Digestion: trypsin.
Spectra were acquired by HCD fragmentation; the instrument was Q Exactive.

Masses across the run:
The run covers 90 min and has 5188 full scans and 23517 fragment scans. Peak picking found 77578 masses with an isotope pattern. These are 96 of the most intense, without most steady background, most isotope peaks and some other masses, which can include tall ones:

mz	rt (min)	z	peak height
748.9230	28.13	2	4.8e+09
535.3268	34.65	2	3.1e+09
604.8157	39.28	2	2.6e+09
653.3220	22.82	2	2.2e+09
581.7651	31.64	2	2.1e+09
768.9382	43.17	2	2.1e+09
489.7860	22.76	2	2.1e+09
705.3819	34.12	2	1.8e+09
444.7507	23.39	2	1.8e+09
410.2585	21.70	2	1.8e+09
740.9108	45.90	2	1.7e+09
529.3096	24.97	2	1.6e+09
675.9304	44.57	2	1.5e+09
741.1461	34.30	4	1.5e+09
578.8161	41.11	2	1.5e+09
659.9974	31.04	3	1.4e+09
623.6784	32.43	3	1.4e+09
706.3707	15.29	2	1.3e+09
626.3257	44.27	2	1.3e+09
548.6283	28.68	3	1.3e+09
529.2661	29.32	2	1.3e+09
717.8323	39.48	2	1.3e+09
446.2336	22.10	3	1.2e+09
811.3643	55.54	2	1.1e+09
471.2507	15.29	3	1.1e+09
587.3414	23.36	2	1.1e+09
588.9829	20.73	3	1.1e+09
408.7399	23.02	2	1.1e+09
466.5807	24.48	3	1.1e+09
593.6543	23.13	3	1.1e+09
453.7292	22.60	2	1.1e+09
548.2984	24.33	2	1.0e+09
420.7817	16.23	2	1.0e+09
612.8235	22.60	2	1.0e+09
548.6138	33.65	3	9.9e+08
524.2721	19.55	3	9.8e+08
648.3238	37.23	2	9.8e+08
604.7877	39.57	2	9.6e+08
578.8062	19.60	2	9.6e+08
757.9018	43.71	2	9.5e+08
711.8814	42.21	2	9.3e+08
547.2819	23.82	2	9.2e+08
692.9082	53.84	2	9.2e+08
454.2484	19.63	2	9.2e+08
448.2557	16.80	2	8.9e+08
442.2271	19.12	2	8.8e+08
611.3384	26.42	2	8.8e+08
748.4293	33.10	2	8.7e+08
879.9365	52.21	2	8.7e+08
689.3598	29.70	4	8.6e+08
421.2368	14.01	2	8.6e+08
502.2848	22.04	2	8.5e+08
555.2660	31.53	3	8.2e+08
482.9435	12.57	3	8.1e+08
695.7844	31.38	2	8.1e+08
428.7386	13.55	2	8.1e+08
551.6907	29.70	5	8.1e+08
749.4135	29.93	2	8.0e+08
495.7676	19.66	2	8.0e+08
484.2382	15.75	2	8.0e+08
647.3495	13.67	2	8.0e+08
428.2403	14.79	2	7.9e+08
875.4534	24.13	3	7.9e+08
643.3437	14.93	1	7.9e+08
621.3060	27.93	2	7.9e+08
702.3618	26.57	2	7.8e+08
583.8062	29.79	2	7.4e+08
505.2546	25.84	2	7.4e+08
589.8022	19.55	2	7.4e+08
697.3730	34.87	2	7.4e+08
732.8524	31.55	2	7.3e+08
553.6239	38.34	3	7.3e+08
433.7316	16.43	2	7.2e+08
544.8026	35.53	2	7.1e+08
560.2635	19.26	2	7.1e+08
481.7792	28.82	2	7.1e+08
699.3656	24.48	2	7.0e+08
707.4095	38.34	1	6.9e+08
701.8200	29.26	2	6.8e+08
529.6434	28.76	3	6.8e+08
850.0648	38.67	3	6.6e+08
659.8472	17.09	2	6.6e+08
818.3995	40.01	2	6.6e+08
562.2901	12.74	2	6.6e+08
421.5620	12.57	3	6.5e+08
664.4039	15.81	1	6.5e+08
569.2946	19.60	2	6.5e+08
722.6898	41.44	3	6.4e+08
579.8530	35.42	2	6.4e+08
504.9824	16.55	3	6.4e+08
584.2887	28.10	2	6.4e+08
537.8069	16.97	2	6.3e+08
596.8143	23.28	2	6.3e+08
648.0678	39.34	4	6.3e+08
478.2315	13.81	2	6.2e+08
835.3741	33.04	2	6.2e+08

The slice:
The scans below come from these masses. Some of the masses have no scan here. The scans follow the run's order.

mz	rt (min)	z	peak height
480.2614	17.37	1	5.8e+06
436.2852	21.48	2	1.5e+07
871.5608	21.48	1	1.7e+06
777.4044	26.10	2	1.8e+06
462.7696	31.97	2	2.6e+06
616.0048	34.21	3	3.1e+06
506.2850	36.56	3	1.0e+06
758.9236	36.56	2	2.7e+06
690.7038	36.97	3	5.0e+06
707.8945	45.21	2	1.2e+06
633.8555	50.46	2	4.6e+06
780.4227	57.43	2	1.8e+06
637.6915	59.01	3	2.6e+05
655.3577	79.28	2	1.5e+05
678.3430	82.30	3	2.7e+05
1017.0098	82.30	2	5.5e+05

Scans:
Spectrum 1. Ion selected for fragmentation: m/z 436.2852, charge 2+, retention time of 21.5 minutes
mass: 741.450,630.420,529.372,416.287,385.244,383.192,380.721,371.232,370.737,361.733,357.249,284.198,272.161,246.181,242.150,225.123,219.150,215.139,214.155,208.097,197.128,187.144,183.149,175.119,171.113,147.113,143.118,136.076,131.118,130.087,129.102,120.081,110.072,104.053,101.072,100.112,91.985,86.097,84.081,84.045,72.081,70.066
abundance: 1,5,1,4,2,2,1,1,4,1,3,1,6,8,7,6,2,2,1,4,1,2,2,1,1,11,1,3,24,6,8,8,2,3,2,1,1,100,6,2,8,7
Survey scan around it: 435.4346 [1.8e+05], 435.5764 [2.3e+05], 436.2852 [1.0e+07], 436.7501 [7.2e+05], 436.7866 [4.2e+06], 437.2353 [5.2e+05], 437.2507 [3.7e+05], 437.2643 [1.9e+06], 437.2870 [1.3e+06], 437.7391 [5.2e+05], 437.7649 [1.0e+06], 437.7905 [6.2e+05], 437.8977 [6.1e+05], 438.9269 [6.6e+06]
Labelled peaks: {"147.113": "y1+ +K", "246.181": "y2+ +V", "416.287": "y4+ +GL", "529.372": "y5+ +L", "630.420": "y6+ +T", "242.150": "b2+ +LQ", "129.102": "y1-H2O+", "130.087": "y1-NH3+", "741.450": "y7-NH3+", "370.737": "y7-H2O++", "371.232": "y7-NH3++", "225.123": "b2-NH3+", "214.155": "a2+", "143.118": "internal LG-CO", "171.113": "internal LG", "187.144": "internal TL-CO", "197.128": "internal TL-H2O", "215.139": "internal TL", "272.161": "internal TLG", "284.198": "internal LGL", "385.244": "internal TLGL", "72.081": "immonium V", "84.045": "immonium Q-NH3", "84.081": "immonium K-NH3", "86.097": "immonium L/I", "101.072": "immonium Q"}
Peptide: LQTLGLVK
Probability correct: 99%

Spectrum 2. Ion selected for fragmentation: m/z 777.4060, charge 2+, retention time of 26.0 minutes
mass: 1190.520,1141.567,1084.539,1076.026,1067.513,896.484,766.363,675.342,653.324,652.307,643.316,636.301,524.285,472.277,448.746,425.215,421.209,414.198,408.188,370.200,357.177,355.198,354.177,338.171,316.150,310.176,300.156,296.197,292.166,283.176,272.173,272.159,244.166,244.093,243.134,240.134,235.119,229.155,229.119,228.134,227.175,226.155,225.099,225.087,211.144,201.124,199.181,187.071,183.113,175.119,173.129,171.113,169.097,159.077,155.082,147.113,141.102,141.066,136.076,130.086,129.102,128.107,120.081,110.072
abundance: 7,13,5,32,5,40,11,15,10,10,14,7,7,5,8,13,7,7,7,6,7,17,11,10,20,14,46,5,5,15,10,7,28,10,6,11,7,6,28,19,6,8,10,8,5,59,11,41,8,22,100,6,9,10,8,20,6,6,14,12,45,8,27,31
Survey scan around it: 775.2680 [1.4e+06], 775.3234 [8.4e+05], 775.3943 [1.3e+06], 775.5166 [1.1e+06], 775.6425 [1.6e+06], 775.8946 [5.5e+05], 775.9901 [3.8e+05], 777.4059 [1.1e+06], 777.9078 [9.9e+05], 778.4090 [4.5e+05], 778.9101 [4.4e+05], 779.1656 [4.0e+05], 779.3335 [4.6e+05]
Labelled peaks: {"147.113": "y1+ +K", "244.166": "y2+ +P", "472.277": "y4+ +VE", "896.484": "y9+", "448.746": "y9++", "1084.539": "y11+ +GM", "1141.567": "y12+ +G", "187.071": "b2+ +GE", "300.156": "b3+ +I", "129.102": "y1-H2O+", "130.086": "y1-NH3+", "226.155": "y2-H2O+", "355.198": "y3-H2O+", "1067.513": "y11-NH3+", "159.077": "a2+", "272.159": "a3+", "228.134": "internal LGG", "240.134": "internal PAA", "354.177": "internal PAAN", "414.198": "internal NAVE", "425.215": "internal PAANA", "524.285": "internal PAANAV"}
Peptide: GEILGGMPAANAVEPK
Probability correct: 99%

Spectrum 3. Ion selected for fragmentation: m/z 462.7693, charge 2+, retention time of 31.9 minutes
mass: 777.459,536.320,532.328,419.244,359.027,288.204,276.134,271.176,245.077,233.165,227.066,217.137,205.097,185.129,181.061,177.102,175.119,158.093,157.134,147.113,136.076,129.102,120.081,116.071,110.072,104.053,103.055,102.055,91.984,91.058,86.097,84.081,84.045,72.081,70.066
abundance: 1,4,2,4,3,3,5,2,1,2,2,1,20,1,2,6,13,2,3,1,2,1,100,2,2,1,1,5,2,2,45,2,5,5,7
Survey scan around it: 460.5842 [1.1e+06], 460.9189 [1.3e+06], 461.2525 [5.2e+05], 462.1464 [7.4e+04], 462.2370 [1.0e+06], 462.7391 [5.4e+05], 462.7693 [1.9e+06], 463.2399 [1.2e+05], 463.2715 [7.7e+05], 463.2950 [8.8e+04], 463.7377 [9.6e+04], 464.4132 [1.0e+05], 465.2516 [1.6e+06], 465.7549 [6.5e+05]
Labelled peaks: {"175.119": "y1+ +R", "288.204": "y2+ +I", "536.320": "y4+ +TF", "777.459": "y7+ +GAL", "205.097": "b2+ +FG", "276.134": "b3+ +A", "158.093": "y1-NH3+", "271.176": "y2-NH3+", "177.102": "a2+", "157.134": "internal AL-CO", "185.129": "internal AL", "86.097": "immonium L/I", "120.081": "immonium F"}
Peptide: FGALTFIR
Probability correct: 99%

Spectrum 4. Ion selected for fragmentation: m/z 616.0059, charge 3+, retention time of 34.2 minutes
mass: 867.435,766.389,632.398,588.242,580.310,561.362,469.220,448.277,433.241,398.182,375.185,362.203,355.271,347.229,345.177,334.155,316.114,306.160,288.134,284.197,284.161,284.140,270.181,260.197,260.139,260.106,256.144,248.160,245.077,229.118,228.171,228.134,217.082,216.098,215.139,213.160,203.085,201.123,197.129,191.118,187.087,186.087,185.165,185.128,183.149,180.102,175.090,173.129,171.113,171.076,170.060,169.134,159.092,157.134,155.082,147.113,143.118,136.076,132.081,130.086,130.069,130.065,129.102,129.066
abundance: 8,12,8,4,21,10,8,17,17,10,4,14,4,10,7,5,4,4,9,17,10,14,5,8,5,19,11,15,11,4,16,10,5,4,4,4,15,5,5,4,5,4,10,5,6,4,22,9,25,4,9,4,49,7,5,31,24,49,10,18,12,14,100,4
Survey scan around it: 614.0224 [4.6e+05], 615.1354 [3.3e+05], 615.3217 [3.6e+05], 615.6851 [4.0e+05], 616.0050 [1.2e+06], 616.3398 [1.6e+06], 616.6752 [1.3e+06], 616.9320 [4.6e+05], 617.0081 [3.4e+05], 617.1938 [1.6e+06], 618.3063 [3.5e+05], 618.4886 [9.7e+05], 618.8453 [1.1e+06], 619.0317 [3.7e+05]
Labelled peaks: {"147.113": "y1+ +K", "248.160": "y2+ +T", "362.203": "y3+ +N", "433.241": "y4+ +A", "580.310": "y5+ +F", "766.389": "y6+ +W", "867.435": "y7+ +T", "171.113": "b2+ +LG", "284.197": "b3+ +I", "129.102": "y1-H2O+", "130.086": "y1-NH3+", "345.177": "y3-NH3+", "375.185": "y6-NH3++", "143.118": "a2+", "270.181": "internal GIV", "398.182": "internal PWN", "469.220": "internal PWNA", "159.092": "immonium W"}
Peptide: LGIVKPWNATWFANTK
Probability correct: 99%

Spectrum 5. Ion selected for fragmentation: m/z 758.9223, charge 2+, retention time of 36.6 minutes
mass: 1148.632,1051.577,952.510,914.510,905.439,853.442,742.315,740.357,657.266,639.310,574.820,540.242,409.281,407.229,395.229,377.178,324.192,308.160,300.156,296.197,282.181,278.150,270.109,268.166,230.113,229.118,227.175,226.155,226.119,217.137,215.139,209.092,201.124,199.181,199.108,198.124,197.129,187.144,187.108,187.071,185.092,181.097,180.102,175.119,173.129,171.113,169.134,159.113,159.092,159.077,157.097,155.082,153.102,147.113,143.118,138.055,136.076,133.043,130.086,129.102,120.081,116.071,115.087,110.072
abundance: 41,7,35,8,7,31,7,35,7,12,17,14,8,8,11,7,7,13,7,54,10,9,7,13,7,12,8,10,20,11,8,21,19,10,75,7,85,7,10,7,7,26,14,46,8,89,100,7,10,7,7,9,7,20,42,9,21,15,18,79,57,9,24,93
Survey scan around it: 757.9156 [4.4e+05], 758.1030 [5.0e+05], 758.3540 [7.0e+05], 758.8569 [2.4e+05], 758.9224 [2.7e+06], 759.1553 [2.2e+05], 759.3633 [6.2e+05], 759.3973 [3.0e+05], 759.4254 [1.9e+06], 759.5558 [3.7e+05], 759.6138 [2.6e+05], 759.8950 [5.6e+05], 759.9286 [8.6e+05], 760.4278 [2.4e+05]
Labelled peaks: {"175.119": "y1+ +R", "377.178": "y3+ +SD", "540.242": "y4+ +Y", "639.310": "y5+ +V", "740.357": "y6+ +T", "853.442": "y7+ +I", "952.510": "y8+ +V", "1051.577": "y9+ +V", "1148.632": "y10+ +P", "574.820": "y10++", "171.113": "b2+ +GL", "268.166": "b3+ +P", "153.102": "b2-H2O+", "143.118": "a2+", "296.197": "internal PVV", "395.229": "internal PTPV", "409.281": "internal PVVI", "136.076": "immonium Y"}
Peptide: GLPTPVVITVYSDR
Probability correct: 99%

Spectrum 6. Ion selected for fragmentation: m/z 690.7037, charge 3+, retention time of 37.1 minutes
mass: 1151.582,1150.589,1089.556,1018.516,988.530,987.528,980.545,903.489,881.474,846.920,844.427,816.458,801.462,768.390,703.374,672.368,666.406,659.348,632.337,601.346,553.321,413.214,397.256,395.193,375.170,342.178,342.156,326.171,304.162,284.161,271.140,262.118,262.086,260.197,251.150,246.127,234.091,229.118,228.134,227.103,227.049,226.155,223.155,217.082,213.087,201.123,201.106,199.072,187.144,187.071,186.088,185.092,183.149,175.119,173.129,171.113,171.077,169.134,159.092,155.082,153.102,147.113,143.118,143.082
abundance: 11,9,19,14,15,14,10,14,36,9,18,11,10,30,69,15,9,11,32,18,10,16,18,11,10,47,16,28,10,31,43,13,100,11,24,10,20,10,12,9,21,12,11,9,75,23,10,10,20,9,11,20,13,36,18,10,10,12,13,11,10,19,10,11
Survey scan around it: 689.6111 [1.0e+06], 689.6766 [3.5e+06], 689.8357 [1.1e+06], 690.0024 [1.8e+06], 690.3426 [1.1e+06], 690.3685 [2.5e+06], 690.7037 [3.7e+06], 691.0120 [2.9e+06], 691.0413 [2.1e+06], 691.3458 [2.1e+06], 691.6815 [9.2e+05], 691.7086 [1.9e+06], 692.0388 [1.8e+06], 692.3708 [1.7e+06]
Labelled peaks: {"175.119": "y1+ +R", "304.162": "y2+ +E", "632.337": "y5+ +SQL", "703.374": "y6+ +A", "816.458": "y7+ +I", "903.489": "y8+ +S", "1018.516": "y9+ +D", "226.155": "b2+ +KP"}
Peptide: KPELDAQLVGDSIASQLER at M+1
Probability correct: 85%
Competing matches: another sequence or form (prob. 15%)

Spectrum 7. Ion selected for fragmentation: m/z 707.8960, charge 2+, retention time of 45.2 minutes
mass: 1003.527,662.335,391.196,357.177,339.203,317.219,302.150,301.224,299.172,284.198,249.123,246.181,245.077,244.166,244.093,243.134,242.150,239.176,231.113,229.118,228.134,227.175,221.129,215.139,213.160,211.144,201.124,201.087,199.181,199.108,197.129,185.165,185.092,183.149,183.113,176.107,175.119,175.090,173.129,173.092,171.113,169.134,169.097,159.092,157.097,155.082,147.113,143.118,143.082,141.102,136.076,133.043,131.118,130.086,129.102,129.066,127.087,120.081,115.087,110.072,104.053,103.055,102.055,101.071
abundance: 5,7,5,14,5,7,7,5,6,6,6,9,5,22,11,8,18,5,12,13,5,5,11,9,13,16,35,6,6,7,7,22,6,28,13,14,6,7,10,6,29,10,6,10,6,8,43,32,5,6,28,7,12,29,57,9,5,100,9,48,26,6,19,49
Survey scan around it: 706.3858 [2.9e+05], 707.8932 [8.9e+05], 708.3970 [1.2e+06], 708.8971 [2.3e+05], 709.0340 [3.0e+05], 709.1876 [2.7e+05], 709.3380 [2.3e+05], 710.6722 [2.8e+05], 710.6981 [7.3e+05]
Labelled peaks: {"147.113": "y1+ +K", "246.181": "y2+ +V", "317.219": "y3+ +A", "662.335": "y6+ +TDE", "1003.527": "y9+ +DIL", "171.113": "b2+ +LG", "284.198": "b3+ +L", "129.102": "y1-H2O+", "130.086": "y1-NH3+", "143.118": "a2+", "101.071": "immonium Q", "102.055": "immonium E"}
Peptide: LGLQDILTDEAVK
Probability correct: 99%

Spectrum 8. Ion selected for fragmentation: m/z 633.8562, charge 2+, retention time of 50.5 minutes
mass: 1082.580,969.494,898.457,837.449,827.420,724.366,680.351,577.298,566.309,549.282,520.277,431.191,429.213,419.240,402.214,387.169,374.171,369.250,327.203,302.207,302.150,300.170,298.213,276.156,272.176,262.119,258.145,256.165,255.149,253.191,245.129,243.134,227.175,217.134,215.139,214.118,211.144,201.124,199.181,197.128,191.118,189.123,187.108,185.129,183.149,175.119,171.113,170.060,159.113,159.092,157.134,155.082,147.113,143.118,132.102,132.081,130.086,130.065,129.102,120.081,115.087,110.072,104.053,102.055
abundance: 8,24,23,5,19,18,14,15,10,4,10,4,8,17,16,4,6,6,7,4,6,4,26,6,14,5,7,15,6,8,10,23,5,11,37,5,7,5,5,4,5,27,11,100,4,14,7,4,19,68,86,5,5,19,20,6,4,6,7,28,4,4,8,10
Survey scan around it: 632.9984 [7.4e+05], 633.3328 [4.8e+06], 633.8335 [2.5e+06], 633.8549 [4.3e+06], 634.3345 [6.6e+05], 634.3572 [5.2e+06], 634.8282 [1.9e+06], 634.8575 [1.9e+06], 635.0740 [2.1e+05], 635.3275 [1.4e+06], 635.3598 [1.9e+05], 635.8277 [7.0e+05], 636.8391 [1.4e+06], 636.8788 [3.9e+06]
Labelled peaks: {"175.119": "y1+ +R", "419.240": "y3+ +PF", "566.309": "y4+ +F", "680.351": "y5+ +N", "827.420": "y6+ +F", "898.457": "y7+ +A", "969.494": "y8+ +A", "1082.580": "y9+ +L", "185.129": "b2+ +AL", "298.213": "b3+ +L", "369.250": "b4+ +A", "402.214": "y3-NH3+", "549.282": "y4-NH3+", "157.134": "a2+", "199.181": "internal LL-CO", "217.134": "internal FP-CO", "227.175": "internal LL", "245.129": "internal FP", "256.165": "internal LAA", "262.119": "internal FN", "120.081": "immonium F"}
Peptide: ALLAAFNFPFR
Probability correct: 99%
Probably mixed in: LEWLFGPFEK/2 at m/z 633.33, with y1+ 147.113, b2+ 243.134, y2+ 276.156, b3+ 429.213, y4+ 520.277, y5+ 577.298, y6+ 724.366, y7+ 837.449

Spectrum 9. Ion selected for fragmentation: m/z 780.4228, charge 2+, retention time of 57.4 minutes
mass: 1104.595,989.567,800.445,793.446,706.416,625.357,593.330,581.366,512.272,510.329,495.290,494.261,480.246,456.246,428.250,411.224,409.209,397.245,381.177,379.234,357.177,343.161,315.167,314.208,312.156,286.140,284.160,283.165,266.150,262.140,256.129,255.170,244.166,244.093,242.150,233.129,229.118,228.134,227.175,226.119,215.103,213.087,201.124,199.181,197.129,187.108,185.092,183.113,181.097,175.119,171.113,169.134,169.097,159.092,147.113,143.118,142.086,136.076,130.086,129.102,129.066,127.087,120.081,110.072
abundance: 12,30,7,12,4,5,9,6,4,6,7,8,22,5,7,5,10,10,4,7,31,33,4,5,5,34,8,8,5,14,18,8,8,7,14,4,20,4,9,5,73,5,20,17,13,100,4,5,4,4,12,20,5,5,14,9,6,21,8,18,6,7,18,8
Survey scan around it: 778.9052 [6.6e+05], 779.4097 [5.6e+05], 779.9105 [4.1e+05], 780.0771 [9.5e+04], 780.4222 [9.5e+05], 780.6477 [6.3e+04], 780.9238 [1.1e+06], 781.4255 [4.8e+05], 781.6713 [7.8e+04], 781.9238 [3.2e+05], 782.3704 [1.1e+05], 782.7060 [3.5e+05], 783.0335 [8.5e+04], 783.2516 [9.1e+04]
Labelled peaks: {"147.113": "y1+ +K", "262.140": "y2+ +D", "409.209": "y3+ +F", "480.246": "y4+ +A", "593.330": "y5+ +I", "706.416": "y6+ +L", "793.446": "y7+ +S", "989.567": "y9+ +PV", "495.290": "y9++", "1104.595": "y10+ +D", "215.103": "b2+ +DV", "286.140": "b3+ +A", "343.161": "b4+ +G", "456.246": "b5+ +I", "129.102": "y1-H2O+", "130.086": "y1-NH3+", "187.108": "a2+", "315.167": "a4+", "428.250": "a5+", "129.066": "internal AG", "143.118": "internal VA-CO", "169.134": "internal PV-CO", "171.113": "internal VA", "183.113": "internal SL-H2O", "185.092": "internal DP-CO", "197.129": "internal PV", "199.181": "internal LI-CO", "201.124": "internal SL", "213.087": "internal DP", "227.175": "internal LI", "228.134": "internal VAG", "229.118": "internal ID", "242.150": "internal AGI", "266.150": "internal PVS-H2O", "284.160": "internal PVS", "312.156": "internal DPV", "314.208": "internal SLI", "357.177": "internal AGID", "397.245": "internal PVSL", "510.329": "internal PVSLI", "581.366": "internal PVSLIA", "120.081": "immonium F"}
Peptide: DVAGIDPVSLIAFDK
Probability correct: 99%

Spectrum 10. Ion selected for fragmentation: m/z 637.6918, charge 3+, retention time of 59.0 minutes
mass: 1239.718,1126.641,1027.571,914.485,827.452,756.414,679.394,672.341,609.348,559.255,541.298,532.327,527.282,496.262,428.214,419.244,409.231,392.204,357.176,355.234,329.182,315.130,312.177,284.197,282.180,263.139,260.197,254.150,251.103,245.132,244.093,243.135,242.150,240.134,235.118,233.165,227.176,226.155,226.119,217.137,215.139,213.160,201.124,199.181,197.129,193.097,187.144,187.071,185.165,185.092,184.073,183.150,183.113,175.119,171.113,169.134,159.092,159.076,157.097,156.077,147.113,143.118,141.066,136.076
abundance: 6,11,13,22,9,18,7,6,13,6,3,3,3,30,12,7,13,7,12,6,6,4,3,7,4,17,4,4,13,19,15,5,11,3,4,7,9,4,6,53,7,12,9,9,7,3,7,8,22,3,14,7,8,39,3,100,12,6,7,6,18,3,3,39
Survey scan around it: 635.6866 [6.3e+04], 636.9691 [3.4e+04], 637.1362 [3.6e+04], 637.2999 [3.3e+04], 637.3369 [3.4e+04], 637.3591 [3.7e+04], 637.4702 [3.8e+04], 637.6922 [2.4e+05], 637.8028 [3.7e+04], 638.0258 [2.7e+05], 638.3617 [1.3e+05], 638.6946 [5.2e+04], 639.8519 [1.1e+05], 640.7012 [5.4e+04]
Labelled peaks: {"175.119": "y1+ +R", "312.177": "y2+ +H", "409.231": "y3+ +P", "496.262": "y4+ +S", "609.348": "y5+ +I", "756.414": "y6+ +F", "827.452": "y7+ +A", "914.485": "y8+ +S", "1027.571": "y9+ +L", "1126.641": "y10+ +V", "1239.718": "y11+ +I", "245.132": "b2+ +LM", "559.255": "b6+", "672.341": "b7+ +L", "392.204": "y3-NH3+", "217.137": "a2+", "242.150": "internal AGL", "244.093": "internal DAG", "284.197": "internal GLI", "315.130": "internal ADAG", "355.234": "internal AGLI", "357.176": "internal DAGL"}
Peptide: LMADAGLIVLSAFISPHR
Probability correct: 99%

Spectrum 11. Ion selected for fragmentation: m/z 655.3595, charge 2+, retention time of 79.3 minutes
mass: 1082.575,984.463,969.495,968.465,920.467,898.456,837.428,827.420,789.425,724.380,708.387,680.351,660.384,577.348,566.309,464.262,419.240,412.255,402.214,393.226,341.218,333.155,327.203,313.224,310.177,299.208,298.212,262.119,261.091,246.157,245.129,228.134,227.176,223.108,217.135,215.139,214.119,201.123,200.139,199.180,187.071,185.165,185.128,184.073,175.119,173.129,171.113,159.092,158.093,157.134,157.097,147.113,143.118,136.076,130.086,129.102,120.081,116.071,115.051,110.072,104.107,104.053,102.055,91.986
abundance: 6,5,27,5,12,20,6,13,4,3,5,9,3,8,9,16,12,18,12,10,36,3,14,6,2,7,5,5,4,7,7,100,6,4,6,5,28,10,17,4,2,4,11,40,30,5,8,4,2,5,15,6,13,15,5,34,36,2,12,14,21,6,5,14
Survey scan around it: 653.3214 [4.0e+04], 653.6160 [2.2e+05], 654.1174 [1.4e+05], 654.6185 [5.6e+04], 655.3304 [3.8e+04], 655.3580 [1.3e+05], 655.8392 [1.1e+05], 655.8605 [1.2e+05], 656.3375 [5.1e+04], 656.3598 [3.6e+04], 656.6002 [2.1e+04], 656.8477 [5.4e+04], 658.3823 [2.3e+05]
Compared with scan 8, the neutral mass is about 43.01 Da heavier. The peaks in common include scan 8's y1+, y3+, y4+, y5+, y6+, y7+, y8+ and y9+. Shifted by that mass: that scan's b2+ to 228.134, b3+ to 341.218, b4+ to 412.255.
Labelled peaks: {"175.119": "y1+ +R", "419.240": "y3+ +PF", "566.309": "y4+ +F", "680.351": "y5+ +N", "827.420": "y6+ +F", "898.456": "y7+ +A", "969.495": "y8+ +A", "1082.575": "y9+ +L", "115.051": "b1+ +(+43.01)-A", "228.134": "b2+ +L", "341.218": "b3+ +L", "412.255": "b4+ +A", "158.093": "y1-NH3+", "402.214": "y3-NH3+", "200.139": "a2+", "313.224": "a3+", "157.134": "internal LA-CO", "185.128": "internal LA", "199.180": "internal LL-CO", "217.135": "internal FP-CO", "227.176": "internal LL", "245.129": "internal FP", "262.119": "internal FN", "298.212": "internal LLA", "333.155": "internal AFN", "120.081": "immonium F"}
Peptide: (+43.01)-ALLAAFNFPFR
Probability correct: 85%
Competing matches: another sequence or form (prob. 15%)

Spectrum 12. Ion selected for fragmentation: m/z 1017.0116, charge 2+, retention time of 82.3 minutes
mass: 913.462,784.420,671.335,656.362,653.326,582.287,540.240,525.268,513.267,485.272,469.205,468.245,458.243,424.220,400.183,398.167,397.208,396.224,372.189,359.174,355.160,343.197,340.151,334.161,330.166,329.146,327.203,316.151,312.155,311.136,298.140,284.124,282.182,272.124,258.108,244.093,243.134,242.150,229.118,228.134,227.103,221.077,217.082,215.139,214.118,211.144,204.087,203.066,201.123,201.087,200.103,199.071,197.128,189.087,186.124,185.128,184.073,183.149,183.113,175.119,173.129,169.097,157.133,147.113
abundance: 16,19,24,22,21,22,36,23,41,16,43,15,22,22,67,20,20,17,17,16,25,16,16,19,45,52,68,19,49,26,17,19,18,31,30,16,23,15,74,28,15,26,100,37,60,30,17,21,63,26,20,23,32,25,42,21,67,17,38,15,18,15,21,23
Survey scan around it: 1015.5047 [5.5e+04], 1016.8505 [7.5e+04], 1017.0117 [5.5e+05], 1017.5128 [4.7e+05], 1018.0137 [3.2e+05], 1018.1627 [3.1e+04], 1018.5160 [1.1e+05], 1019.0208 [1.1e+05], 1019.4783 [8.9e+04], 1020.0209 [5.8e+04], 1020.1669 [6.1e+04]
Labelled peaks: {"221.077": "y2+ +DS", "334.161": "y3+ +I", "258.108": "b3+ +GAE", "329.146": "b4+ +A", "400.183": "b5+ +A", "513.267": "b6+ +L", "671.335": "b8+ +SA", "784.420": "b9+ +L", "913.462": "b10+ +E", "203.066": "y2-H2O+", "316.151": "y3-H2O+", "311.136": "b4-H2O+", "582.287": "b7-H2O+", "653.326": "b8-H2O+", "372.189": "a5+", "485.272": "a6+", "272.124": "internal AEA", "312.155": "internal LSE-H2O", "327.203": "internal INV", "330.166": "internal LSE", "343.197": "internal AALS", "359.174": "internal MIN", "458.243": "internal MINV"}
Peptide: GAEAALSALEMINVLSEIDS
Probability correct: 90%

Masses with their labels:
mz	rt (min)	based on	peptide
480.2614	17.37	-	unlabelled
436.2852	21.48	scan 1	LQTLGLVK
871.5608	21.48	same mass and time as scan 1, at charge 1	LQTLGLVK
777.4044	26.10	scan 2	GEILGGMPAANAVEPK
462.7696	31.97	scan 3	FGALTFIR
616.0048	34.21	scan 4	LGIVKPWNATWFANTK
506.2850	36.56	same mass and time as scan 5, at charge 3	GLPTPVVITVYSDR
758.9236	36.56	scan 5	GLPTPVVITVYSDR
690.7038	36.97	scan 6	KPELDAQLVGDSIASQLER at M+1
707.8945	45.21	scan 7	LGLQDILTDEAVK
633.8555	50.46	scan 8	ALLAAFNFPFR
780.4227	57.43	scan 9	DVAGIDPVSLIAFDK
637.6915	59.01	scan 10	LMADAGLIVLSAFISPHR
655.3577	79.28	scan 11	(+43.01)-ALLAAFNFPFR
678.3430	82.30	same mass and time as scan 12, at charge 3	GAEAALSALEMINVLSEIDS
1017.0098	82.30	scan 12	GAEAALSALEMINVLSEIDS